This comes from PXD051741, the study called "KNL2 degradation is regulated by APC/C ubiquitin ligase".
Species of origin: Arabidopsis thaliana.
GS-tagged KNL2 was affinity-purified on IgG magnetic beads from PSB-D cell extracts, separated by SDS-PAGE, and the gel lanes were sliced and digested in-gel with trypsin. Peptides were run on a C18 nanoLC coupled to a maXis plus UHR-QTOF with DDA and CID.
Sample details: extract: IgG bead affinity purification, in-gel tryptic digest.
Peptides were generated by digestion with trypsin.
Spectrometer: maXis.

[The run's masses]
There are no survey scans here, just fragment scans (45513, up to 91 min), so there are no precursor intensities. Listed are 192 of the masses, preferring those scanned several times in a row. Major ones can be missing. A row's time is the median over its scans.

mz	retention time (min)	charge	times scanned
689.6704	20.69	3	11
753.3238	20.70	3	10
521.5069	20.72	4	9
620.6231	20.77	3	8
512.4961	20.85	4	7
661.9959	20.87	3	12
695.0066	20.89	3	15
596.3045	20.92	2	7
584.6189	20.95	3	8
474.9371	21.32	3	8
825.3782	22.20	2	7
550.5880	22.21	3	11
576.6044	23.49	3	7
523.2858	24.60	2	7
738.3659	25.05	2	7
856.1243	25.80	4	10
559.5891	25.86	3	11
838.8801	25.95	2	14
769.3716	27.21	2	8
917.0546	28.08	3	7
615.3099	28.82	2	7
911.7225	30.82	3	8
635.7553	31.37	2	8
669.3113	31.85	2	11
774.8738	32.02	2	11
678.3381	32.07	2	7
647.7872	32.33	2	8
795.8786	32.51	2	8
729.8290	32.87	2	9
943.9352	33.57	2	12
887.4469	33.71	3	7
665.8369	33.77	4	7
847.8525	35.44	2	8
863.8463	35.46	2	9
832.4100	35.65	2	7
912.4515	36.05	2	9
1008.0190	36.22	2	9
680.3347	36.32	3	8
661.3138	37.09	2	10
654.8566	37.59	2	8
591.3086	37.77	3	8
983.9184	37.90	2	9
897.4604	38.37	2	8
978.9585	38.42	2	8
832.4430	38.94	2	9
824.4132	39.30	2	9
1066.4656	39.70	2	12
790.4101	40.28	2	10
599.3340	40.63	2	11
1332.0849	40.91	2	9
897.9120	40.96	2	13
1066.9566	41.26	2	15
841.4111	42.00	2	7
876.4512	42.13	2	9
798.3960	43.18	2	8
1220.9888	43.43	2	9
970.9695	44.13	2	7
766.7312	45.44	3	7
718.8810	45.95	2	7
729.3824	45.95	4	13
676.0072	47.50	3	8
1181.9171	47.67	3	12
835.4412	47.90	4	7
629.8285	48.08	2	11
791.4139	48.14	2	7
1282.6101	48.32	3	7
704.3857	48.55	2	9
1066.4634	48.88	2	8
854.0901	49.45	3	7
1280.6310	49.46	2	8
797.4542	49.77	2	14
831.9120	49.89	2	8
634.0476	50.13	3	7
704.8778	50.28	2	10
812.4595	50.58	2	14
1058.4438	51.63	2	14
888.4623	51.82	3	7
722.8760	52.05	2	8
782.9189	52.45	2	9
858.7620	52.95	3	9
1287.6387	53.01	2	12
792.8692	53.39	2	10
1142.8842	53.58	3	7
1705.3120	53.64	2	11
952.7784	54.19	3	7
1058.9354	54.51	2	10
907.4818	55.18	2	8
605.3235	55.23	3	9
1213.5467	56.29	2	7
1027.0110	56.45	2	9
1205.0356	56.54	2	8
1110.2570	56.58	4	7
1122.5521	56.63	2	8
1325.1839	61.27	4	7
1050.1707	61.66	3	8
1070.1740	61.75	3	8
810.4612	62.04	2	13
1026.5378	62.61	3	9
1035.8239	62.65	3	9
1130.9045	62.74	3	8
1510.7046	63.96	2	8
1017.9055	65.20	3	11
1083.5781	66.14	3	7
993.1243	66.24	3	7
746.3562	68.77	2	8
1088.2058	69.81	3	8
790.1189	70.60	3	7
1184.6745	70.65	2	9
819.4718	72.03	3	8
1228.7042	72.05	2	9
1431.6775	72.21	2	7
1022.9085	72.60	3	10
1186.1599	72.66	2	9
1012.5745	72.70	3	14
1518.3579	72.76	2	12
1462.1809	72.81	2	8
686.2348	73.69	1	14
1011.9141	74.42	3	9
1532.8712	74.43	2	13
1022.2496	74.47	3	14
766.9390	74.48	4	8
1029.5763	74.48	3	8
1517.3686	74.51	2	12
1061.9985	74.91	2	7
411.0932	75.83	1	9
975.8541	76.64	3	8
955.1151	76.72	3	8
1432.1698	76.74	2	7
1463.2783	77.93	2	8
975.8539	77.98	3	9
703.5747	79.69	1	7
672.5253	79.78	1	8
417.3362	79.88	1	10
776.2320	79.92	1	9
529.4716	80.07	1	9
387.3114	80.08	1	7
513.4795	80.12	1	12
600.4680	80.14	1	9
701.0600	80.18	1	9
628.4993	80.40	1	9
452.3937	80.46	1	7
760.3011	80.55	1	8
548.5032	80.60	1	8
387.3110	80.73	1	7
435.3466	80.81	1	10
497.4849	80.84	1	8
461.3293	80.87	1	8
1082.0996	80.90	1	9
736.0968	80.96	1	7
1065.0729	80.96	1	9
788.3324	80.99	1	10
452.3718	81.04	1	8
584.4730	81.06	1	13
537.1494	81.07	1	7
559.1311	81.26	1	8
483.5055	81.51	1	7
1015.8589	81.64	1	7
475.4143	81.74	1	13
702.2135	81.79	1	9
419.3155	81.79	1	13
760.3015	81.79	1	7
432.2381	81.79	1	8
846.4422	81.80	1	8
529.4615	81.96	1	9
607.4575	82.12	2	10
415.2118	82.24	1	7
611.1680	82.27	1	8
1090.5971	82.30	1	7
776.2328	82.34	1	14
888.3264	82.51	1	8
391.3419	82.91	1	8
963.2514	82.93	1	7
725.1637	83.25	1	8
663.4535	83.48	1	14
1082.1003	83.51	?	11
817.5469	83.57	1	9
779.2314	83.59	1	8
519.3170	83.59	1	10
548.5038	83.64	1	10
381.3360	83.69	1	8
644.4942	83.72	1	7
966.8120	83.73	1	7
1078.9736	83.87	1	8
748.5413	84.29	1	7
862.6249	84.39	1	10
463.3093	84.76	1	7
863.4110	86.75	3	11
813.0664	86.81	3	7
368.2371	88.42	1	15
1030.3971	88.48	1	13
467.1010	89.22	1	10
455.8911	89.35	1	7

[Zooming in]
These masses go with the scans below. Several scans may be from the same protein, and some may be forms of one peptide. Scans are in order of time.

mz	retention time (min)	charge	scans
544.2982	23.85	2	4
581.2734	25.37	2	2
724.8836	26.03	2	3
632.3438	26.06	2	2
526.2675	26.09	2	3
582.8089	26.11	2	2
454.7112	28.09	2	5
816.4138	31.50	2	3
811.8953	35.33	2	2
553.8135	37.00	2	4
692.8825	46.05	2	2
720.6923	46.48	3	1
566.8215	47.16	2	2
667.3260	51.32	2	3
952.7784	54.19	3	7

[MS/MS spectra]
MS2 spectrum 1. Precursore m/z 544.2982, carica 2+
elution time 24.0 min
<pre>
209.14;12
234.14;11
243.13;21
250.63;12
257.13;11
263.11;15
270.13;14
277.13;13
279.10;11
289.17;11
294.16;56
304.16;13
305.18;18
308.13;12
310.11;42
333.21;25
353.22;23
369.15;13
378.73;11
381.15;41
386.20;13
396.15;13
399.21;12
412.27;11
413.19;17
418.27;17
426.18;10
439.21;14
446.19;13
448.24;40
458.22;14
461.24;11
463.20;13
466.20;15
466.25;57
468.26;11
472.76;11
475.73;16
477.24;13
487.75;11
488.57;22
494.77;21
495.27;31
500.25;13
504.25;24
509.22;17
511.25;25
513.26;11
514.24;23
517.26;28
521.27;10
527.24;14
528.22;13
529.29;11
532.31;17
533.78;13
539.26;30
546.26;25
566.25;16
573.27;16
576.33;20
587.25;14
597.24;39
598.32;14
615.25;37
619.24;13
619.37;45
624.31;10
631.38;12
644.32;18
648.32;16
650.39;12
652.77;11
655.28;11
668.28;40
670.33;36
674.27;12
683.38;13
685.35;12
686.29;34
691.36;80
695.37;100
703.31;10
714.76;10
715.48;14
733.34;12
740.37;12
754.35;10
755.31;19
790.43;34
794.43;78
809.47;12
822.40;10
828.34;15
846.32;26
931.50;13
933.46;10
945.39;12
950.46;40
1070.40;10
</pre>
What each peak is:
m/z 695.37: y6
m/z 794.43: y7
m/z 466.25: y8^2
m/z 294.16: b3
m/z 670.33: b6
m/z 494.77: y9^2
m/z 305.18: y3
m/z 418.27: y4
m/z 532.31: y5
m/z 931.50: y8
Top hit: VGHVYNIGTK (confident)

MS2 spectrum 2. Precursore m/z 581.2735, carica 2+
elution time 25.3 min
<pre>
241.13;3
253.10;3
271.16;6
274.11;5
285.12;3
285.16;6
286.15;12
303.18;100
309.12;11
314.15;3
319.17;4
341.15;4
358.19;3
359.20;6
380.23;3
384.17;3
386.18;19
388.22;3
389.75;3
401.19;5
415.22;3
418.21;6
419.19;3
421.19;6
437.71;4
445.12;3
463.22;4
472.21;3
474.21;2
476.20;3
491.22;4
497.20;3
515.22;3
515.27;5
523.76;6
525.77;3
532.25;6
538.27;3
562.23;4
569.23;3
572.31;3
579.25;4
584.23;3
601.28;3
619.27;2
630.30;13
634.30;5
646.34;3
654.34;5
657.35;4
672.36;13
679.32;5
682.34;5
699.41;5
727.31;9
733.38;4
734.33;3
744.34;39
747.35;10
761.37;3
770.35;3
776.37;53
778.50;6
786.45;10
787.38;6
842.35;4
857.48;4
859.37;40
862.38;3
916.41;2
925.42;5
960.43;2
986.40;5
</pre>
What each peak is:
m/z 303.18: y2
m/z 776.37: y6
m/z 859.37: b7
m/z 744.34: b6
m/z 386.18: b3
m/z 630.30: b5
m/z 286.15: y2-17
m/z 727.31: b6-17
m/z 523.76: y8^2
m/z 285.16: y2-18
m/z 418.21: y3
m/z 532.25: y4
m/z 679.32: y5
m/z 842.35: b7-17
m/z 515.22: y4-17
m/z 358.19: a3
Top hit: DNRPFNDQR (confident)

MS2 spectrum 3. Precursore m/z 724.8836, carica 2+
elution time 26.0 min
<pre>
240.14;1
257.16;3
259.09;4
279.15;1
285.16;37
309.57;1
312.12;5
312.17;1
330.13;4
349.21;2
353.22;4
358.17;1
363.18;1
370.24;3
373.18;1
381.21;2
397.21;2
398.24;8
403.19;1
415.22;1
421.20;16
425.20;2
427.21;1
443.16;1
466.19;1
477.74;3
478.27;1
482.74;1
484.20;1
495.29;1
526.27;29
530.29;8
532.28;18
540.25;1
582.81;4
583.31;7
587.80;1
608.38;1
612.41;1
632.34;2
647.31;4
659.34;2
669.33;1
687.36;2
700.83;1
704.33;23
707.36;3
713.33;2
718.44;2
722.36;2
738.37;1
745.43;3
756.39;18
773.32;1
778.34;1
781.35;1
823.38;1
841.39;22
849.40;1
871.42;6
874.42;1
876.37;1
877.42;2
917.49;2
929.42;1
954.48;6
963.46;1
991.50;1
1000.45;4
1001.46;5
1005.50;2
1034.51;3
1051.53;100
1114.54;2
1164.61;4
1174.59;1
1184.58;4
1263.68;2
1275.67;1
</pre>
What each peak is:
m/z 1051.53: y10
m/z 285.16: b3
m/z 526.27: y10^2
m/z 704.33: y7
m/z 841.39: y8
m/z 532.28: y5
m/z 421.20: y8^2
m/z 398.24: b4
m/z 954.48: y9
m/z 1164.61: y11
m/z 582.81: y11^2
m/z 647.31: y6
m/z 257.16: a3
m/z 370.24: a4
m/z 745.43: b7
m/z 477.74: y9^2
m/z 1034.51: y10-17
m/z 632.34: y12^2
m/z 917.49: b9
m/z 1263.68: y12
m/z 608.38: b6
m/z 823.38: y8-18
m/z 478.27: b5-17
m/z 495.29: b5
Top hit: GQVLPIHGDGSNVR (confident)

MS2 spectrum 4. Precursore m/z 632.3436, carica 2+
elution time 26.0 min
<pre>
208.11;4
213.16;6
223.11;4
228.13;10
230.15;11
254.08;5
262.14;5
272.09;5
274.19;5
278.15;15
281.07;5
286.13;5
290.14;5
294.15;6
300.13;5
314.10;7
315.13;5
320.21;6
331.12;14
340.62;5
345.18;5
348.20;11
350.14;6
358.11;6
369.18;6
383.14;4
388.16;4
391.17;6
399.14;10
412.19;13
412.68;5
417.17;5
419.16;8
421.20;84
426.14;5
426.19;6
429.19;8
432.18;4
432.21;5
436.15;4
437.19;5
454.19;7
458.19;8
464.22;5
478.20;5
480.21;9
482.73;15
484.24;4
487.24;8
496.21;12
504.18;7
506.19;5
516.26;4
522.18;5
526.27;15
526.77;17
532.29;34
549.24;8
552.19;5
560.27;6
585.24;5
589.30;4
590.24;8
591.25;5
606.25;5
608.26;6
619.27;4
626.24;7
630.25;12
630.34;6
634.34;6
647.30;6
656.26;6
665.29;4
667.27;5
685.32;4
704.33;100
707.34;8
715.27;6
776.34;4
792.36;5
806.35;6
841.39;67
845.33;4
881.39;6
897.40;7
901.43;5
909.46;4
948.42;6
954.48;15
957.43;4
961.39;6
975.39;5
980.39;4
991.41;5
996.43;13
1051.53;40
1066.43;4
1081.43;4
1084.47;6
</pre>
Relative to scan 3, the neutral mass is about 185.08 Da lighter. The peaks in common include that scan's y5, y6, y7, y8, y8^2, y9, y10 and y10^2. Moved by the same mass: that scan's b4 to 213.16 (b2 here).
What each peak is:
m/z 704.33: y7
m/z 421.20: y8^2
m/z 841.39: y8
m/z 1051.53: y10
m/z 532.29: y5
m/z 526.77: y10^2+i
m/z 954.48: y9
m/z 526.27: y10^2
m/z 412.19: y8-18^2
m/z 348.20: int. PIH
m/z 487.24: b10-17^2
m/z 647.30: y6
m/z 213.16: b2
m/z 274.19: y2
m/z 412.68: y8-17^2
Top hit: VLPIHGDGSNVR (confident)

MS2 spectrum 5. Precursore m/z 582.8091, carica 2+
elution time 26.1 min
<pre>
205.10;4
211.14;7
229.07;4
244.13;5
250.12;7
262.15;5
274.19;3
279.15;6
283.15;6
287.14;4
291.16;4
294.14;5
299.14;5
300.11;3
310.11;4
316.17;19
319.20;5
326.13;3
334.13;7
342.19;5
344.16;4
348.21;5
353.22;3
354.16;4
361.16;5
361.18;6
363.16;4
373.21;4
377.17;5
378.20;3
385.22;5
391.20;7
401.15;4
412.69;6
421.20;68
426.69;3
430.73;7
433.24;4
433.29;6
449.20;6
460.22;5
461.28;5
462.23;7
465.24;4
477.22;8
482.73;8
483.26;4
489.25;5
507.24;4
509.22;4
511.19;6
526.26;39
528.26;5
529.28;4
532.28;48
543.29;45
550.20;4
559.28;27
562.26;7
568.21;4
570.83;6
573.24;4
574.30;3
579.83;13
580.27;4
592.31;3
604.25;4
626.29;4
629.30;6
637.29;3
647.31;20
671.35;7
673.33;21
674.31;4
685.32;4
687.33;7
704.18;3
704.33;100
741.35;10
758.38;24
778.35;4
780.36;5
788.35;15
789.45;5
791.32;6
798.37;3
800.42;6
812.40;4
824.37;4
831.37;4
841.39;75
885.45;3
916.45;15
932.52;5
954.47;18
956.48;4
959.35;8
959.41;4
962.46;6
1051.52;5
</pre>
Against scan 4, this peptide measures about 99.07 Da lighter. The peaks in common include scan 4's y5, y6, y7, y8, y8^2, y9, y10 and y10^2.
What each peak is:
m/z 704.33: y7
m/z 841.39: y8
m/z 421.20: y8^2
m/z 532.28: y5
m/z 526.26: y10^2
m/z 647.31: y6
m/z 954.47: y9
m/z 211.14: b2
m/z 629.30: y6-18
m/z 433.29: a4
m/z 1051.52: y10
m/z 461.28: b4
m/z 310.11: int. HGD
m/z 344.16: y7-17^2
m/z 824.37: y8-17
m/z 274.19: y2
Top hit: LPIHGDGSNVR (confident)

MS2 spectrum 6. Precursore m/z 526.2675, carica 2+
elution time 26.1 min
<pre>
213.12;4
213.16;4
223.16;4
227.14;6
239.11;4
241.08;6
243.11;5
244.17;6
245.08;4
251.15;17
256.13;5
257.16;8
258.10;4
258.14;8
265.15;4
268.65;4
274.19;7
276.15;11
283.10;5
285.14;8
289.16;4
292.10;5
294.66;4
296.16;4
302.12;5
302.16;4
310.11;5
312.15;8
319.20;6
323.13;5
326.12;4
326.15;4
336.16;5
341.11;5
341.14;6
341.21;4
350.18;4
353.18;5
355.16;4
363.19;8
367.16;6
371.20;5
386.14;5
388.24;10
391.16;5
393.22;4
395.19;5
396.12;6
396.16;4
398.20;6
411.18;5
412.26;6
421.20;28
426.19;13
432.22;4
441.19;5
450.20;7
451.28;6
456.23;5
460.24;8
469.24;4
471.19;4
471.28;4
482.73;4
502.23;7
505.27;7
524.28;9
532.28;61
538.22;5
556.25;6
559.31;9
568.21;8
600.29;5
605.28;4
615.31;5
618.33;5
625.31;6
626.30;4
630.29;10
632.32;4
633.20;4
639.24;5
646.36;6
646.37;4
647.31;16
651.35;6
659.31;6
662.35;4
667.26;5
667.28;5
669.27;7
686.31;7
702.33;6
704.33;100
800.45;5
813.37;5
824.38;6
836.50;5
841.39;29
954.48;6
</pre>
Compared with scan 5, this peptide measures about 113.08 Da lighter. Recurring here: scan 5's y2, y5, y6, y7, y8, y8^2 and y9.
What each peak is:
m/z 704.33: y7
m/z 532.28: y5
m/z 841.39: y8
m/z 421.20: y8^2
m/z 647.31: y6
m/z 630.29: y6-17
m/z 257.16: y2-17
m/z 274.19: y2
m/z 954.48: y9
m/z 310.11: int. HGD
m/z 371.20: y3-17
Top hit: PIHGDGSNVR (confident)

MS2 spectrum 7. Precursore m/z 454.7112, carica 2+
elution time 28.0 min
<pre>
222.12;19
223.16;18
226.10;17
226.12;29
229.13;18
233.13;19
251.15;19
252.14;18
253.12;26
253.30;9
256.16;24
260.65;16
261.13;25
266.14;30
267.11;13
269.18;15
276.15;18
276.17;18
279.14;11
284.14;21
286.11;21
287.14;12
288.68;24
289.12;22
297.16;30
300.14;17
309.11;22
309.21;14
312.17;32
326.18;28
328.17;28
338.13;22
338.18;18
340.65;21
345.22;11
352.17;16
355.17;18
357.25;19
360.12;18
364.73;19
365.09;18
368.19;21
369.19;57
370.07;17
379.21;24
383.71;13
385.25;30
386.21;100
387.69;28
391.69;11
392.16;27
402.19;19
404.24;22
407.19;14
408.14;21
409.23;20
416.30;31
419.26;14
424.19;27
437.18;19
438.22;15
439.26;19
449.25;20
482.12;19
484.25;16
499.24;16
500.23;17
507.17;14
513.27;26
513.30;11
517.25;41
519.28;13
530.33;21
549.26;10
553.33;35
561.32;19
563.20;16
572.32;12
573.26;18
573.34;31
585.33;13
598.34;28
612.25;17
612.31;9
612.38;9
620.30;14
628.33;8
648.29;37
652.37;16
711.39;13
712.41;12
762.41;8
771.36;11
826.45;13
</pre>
What each peak is:
m/z 386.21: y4
m/z 369.19: y4-17
m/z 517.25: y5
m/z 648.29: y6
m/z 328.17: b3-64
m/z 392.16: b3
m/z 233.13: a2
m/z 500.23: y5-17
Top hit: M[+15.9949]LMMPGGR (probable)

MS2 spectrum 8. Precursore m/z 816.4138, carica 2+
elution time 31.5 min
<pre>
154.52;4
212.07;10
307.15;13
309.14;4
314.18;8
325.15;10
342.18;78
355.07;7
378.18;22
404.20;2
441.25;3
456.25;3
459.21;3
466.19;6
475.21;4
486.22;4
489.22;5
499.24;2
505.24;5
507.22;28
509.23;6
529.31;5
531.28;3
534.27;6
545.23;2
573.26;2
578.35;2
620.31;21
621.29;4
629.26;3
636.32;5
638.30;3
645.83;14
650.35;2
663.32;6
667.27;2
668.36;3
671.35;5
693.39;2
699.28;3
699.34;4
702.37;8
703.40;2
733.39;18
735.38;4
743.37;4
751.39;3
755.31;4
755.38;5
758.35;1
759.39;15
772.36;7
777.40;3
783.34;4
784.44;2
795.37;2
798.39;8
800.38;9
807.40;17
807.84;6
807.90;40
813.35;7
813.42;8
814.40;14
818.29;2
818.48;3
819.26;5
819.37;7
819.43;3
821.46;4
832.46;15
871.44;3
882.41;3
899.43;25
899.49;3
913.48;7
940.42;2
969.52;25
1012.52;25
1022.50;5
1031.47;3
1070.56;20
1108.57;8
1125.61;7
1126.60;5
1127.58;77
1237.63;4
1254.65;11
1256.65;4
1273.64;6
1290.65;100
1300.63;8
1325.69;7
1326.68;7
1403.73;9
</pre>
What each peak is:
m/z 1290.65: y11
m/z 342.18: b3
m/z 1127.58: y10
m/z 807.90: prec-17^2
m/z 507.22: y4
m/z 899.43: b8
m/z 969.52: y8
m/z 1012.52: b9
m/z 378.18: y3
m/z 620.31: y5
m/z 1070.56: y9
m/z 733.39: y6
m/z 807.40: prec-18^2
m/z 832.46: y7
m/z 759.39: y13^2
m/z 645.83: y11^2
m/z 307.15: y2
m/z 1254.65: b11
m/z 325.15: b3-17
m/z 212.07: b2-17
m/z 1403.73: y12
m/z 800.38: b7
m/z 702.37: y12^2
m/z 314.18: a3
m/z 1108.57: b10-17
m/z 1125.61: b10
m/z 1325.69: b12
m/z 663.32: b6
m/z 1273.64: y11-17
m/z 505.24: b4
m/z 489.22: y4-18
m/z 783.34: b7-17
m/z 1237.63: b11-17
m/z 743.37: b13^2
m/z 882.41: b8-17
m/z 871.44: a8
m/z 545.23: b5-17
Top hit: NNIYGTHVLLEAC[+57.0215]K (confident)

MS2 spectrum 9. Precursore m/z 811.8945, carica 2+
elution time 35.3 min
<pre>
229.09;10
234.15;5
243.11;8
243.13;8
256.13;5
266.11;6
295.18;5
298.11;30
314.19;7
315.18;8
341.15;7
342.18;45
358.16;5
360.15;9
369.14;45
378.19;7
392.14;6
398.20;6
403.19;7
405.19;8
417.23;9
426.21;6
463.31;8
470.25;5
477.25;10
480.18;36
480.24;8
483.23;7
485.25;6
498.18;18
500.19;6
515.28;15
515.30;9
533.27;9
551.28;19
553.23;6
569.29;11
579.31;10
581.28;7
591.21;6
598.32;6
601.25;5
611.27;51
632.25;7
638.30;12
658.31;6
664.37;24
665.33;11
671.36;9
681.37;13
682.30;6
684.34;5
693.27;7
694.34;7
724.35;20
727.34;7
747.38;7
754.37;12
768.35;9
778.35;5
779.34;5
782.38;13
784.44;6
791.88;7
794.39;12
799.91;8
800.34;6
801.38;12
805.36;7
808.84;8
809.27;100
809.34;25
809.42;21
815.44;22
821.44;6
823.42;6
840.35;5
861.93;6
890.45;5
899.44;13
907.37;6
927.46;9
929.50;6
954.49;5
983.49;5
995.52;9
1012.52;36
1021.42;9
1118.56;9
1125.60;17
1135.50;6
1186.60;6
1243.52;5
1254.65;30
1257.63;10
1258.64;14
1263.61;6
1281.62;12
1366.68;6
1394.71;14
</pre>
Against scan 8, the neutral mass is about 9.04 Da lighter. Shared peaks include that scan's b3, b8, b9, b10 and b11. Moved by the same mass: scan 8's y2 to 298.11, y3 to 369.14, y4 to 498.18, y5 to 611.27, y6 to 724.35.
What each peak is:
m/z 611.27: y5
m/z 342.18: b3
m/z 369.14: y3
m/z 1012.52: b9
m/z 480.18: y4-18
m/z 298.11: y2
m/z 1254.65: b11
m/z 724.35: y6
m/z 498.18: y4
m/z 1125.60: b10
m/z 1394.71: y12
m/z 899.44: b8
m/z 1281.62: y11
m/z 229.09: b2
m/z 1118.56: y10
m/z 314.19: a3
m/z 823.42: y7
m/z 1263.61: y11-18
Top hit: NNIYGTHVLLEAC[+47.9847]K (likely)

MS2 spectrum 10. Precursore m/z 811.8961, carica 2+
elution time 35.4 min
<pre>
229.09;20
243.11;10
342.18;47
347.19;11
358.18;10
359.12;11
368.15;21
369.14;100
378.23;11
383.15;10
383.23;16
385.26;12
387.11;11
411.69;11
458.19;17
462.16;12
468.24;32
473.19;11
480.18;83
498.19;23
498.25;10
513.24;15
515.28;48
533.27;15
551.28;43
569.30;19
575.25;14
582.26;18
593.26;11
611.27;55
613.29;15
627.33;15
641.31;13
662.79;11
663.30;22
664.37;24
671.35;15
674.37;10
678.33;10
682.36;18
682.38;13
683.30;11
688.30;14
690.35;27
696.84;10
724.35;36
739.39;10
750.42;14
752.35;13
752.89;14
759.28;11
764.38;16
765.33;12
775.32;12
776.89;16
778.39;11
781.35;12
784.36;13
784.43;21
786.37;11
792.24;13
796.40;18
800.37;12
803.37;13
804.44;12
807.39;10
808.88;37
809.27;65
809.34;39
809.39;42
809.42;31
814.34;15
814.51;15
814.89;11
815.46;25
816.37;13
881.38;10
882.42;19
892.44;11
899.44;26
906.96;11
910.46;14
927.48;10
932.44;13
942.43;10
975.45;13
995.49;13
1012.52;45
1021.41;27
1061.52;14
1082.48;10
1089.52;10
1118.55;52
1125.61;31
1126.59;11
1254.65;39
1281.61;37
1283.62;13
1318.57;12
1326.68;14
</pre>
Compared with scan 8, the neutral mass is about 9.04 Da lighter. The peaks in common include that scan's b3, b7, b8, b9, b10 and b11. Moved by the same mass: scan 8's y3 to 369.14, y4 to 498.19, y5 to 611.27, y6 to 724.35, y9 to 1061.52.
What each peak is:
m/z 369.14: y3
m/z 480.18: y4-18
m/z 611.27: y5
m/z 1118.55: y10
m/z 342.18: b3
m/z 1012.52: b9
m/z 1254.65: b11
m/z 1281.61: y11
m/z 724.35: y6
m/z 1125.61: b10
m/z 899.44: b8
m/z 498.19: y4
m/z 229.09: b2
m/z 1061.52: y9
m/z 641.31: y11^2
m/z 803.37: prec-17^2
m/z 995.49: b9-17
m/z 800.37: b7
m/z 593.26: y5-18
m/z 498.25: b9-17^2
Top hit: NNIYGTHVLLEAC[+47.9847]K (likely)

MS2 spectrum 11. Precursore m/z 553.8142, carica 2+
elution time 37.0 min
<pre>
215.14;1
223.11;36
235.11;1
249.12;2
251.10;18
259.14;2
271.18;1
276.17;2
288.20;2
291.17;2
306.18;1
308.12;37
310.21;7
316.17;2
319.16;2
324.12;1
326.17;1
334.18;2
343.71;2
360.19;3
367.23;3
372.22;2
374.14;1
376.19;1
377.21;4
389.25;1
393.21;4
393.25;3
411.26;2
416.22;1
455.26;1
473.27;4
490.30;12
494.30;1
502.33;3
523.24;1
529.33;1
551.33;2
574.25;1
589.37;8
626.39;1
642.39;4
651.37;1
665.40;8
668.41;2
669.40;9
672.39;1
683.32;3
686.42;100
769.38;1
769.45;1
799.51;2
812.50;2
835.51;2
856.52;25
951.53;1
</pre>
What each peak is:
m/z 686.42: y6
m/z 308.12: b3
m/z 223.11: a2
m/z 856.52: y8
m/z 251.10: b2
m/z 490.30: y4
m/z 669.40: y6-17
m/z 589.37: y5
m/z 310.21: int. LPV
m/z 377.21: y3
m/z 473.27: y4-17
m/z 360.19: y3-17
m/z 367.23: int. GLPV
m/z 259.14: y2-17
m/z 668.41: y6-18
m/z 411.26: int. PVIT
m/z 799.51: y7
m/z 343.71: y6^2
m/z 334.18: int. YGL
m/z 276.17: y2
m/z 215.14: int. IT
Top hit: SYGLPVITTR (confident)

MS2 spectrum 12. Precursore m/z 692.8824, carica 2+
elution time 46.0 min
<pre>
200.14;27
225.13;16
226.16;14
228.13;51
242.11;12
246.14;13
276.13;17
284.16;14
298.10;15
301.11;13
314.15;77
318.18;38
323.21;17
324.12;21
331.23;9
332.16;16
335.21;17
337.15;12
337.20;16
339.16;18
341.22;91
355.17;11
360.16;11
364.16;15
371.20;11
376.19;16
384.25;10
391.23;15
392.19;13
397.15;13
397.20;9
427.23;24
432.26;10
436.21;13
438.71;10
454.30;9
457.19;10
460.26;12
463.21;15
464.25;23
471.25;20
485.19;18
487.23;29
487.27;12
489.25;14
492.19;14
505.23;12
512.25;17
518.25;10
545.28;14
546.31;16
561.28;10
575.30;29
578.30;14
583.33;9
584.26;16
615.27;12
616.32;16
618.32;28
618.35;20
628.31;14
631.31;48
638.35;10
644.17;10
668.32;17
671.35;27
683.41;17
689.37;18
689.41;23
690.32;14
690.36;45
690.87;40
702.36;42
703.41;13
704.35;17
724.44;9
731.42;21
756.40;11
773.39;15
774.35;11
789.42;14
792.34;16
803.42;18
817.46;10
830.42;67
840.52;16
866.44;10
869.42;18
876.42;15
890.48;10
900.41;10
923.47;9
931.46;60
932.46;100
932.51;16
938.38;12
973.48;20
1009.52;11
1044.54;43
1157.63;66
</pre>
What each peak is:
m/z 341.22: b3
m/z 314.15: y3
m/z 830.42: y9
m/z 1157.63: y12
m/z 931.46: y10
m/z 228.13: b2
m/z 631.31: y6
m/z 1044.54: y11
m/z 702.36: y7
m/z 318.18: int. GFI
m/z 200.14: a2
m/z 427.23: y4
m/z 323.21: b3-18
m/z 683.41: b7
m/z 276.13: int. AGF
m/z 773.39: y8
m/z 454.30: b4
Top hit: NILITGAAGFIASH (confident)

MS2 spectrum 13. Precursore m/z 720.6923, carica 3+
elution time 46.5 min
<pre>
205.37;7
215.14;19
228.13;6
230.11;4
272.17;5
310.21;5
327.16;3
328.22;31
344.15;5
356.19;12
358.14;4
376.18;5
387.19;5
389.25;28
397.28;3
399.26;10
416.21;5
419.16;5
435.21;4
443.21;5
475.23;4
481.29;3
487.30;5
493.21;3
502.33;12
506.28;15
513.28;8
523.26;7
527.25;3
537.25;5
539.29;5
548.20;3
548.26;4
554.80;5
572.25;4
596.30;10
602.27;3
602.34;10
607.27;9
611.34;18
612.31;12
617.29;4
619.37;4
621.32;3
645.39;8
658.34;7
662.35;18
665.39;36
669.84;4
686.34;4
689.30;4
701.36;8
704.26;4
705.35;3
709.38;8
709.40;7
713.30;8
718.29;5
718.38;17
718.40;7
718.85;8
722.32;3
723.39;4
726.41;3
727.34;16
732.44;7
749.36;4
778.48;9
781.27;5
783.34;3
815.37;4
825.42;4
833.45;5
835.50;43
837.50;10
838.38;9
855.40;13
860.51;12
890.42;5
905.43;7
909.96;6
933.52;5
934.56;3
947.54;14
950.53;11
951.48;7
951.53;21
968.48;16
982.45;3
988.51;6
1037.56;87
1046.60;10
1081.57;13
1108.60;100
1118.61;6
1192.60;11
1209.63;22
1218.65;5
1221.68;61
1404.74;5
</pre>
What each peak is:
m/z 506.28: y4
m/z 947.54: y9
m/z 860.51: y8
m/z 1046.60: y10
m/z 602.34: y5-17
m/z 732.44: y6
m/z 344.15: b3
m/z 272.17: y2
m/z 1218.65: y12
m/z 1404.74: y13
m/z 230.11: b2
m/z 619.37: y5
Top hit: TQNPEWWGDVSGALLPHPR (probable)

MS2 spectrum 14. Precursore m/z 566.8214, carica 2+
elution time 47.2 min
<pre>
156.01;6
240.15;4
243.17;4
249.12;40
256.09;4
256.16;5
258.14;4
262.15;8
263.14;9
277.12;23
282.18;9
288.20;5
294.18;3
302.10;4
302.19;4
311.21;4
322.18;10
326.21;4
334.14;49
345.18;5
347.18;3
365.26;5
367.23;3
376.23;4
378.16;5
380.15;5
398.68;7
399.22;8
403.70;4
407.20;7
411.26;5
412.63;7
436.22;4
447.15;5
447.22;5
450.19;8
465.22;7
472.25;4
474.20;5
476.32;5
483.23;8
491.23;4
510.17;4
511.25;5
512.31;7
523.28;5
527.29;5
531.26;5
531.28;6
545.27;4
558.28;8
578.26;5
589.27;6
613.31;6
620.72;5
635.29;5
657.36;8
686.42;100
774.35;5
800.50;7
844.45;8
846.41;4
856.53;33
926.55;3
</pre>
What each peak is: no ion series assigned
Top hit: not identified

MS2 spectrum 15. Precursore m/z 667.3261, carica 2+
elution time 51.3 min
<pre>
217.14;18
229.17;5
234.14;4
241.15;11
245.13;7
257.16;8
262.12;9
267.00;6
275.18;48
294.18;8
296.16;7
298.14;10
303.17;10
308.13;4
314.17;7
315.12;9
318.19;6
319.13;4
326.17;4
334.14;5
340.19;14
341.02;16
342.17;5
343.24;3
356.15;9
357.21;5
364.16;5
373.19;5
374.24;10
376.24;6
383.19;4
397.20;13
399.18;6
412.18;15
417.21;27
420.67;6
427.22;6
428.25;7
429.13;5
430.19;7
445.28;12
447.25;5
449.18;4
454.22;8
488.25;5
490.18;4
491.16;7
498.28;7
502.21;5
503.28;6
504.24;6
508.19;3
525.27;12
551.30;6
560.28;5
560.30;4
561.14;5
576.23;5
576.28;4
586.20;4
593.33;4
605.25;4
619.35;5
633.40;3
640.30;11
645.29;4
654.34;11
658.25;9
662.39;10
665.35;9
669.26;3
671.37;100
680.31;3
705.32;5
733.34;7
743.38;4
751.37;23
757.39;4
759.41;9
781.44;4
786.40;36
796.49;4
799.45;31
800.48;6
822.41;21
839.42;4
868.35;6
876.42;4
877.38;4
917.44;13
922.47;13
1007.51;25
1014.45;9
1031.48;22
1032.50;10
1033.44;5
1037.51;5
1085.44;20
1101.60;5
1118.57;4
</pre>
What each peak is:
m/z 671.37: y6
m/z 275.18: a2
m/z 786.40: y7
m/z 417.21: b3
m/z 1031.48: y9
m/z 412.18: int. PEAN
m/z 917.44: y8
m/z 525.27: int. PEANI
m/z 445.28: y4
m/z 654.34: y6-17
m/z 374.24: y3
m/z 303.17: b2
m/z 1014.45: y9-17
m/z 428.25: y4-17
m/z 357.21: y3-17
m/z 508.19: int. FNMD
Top hit: [+42.0106]-LFNMDPEANIK (probable)

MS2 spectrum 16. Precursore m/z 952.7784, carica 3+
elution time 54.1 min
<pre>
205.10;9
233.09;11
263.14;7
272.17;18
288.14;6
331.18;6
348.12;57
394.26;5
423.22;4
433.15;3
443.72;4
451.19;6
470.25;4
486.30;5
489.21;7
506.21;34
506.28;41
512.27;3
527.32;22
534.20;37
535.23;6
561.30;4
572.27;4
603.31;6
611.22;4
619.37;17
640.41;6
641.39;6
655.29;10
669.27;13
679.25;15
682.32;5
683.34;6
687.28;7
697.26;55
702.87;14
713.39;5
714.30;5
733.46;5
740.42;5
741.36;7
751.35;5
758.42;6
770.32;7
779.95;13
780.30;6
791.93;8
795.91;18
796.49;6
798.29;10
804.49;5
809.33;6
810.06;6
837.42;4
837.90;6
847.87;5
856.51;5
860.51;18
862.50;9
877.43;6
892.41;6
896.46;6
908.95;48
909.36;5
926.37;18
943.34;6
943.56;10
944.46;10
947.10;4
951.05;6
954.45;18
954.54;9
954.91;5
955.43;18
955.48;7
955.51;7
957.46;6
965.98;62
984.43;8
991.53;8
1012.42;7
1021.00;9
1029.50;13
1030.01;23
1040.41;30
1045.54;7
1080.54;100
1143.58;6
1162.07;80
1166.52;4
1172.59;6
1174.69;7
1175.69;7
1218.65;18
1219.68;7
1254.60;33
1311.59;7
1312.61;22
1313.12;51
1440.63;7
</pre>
Against scan 13, this peptide measures about 696.26 Da heavier. Recurring here: scan 13's y2, y4, y5, y8 and y12. Moved by the same mass: scan 13's b2 to 926.37 (b7 here), b3 to 1040.41 (b8 here).
What each peak is:
m/z 1080.54: y19^2
m/z 1162.07: y20^2
m/z 965.98: y17^2
m/z 348.12: b3
m/z 697.26: b5
m/z 1313.12: y22^2+i
m/z 908.95: y16^2
m/z 506.28: y4
m/z 534.20: b4
m/z 506.21: a4
m/z 1040.41: b8
m/z 1030.01: y18^2
m/z 1312.61: y22^2
m/z 272.17: y2
m/z 1218.65: y12
m/z 926.37: b7
m/z 860.51: y8
m/z 795.91: y14^2
m/z 619.37: y5
m/z 679.25: b5-18
m/z 702.87: y13^2
m/z 669.27: a5
m/z 233.09: b2
m/z 205.10: a2
m/z 1021.00: y18-18^2
m/z 1012.42: a8
m/z 957.46: y17-17^2
m/z 780.30: b6-18
m/z 451.19: int. WYT
m/z 947.10: prec-17^3
m/z 433.15: int. MDW
Top hit: TMDWYTQNPEWWGDVSGALLPHPR (confident)

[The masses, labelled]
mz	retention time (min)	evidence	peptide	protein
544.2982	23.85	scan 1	VGHVYNIGTK	RHM1
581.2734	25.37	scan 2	DNRPFNDQR	RHM1
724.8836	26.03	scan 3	GQVLPIHGDGSNVR	RHM1
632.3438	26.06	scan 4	VLPIHGDGSNVR	RHM1
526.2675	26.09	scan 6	PIHGDGSNVR	RHM1 (or a close relative)
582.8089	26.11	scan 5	LPIHGDGSNVR	RHM1 (or a close relative)
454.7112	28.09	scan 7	M[+15.9949]LMMPGGR	RHM1 (or a close relative)
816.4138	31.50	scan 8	NNIYGTHVLLEAC[+57.0215]K	RHM1 (or a close relative)
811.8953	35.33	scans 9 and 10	NNIYGTHVLLEAC[+47.9847]K (uncertain)	RHM1 (or a close relative), if the peptide is right
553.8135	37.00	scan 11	SYGLPVITTR	RHM1 (or a close relative)
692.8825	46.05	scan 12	NILITGAAGFIASH	RHM1 (or a close relative)
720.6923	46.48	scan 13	TQNPEWWGDVSGALLPHPR	RHM1 (or a close relative)
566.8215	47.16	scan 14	unlabelled	-
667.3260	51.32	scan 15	[+42.0106]-LFNMDPEANIK	RHM1
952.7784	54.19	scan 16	TMDWYTQNPEWWGDVSGALLPHPR	RHM1 (or a close relative)

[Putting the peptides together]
- Scans 1, 2, 3, 4, 5, 6, 7, 8, 11, 12, 13, 15 and 16: 13 peptides of Trifunctional UDP-glucose 4,6-dehydratase/UDP-4-keto-6-deoxy-D-glucose 3,5-epimerase/UDP-4-keto-L-rhamnose-reductase RHM1 (RHM1, Q9SYM5). These scans cover residues 8-21, 106-119, 176-185, 210-223, 244-253, 268-278, 281-289 and 315-346 of its 669 residues. 8 of the peptides could also come from a close relative. Scans 9 and 10 may belong here too.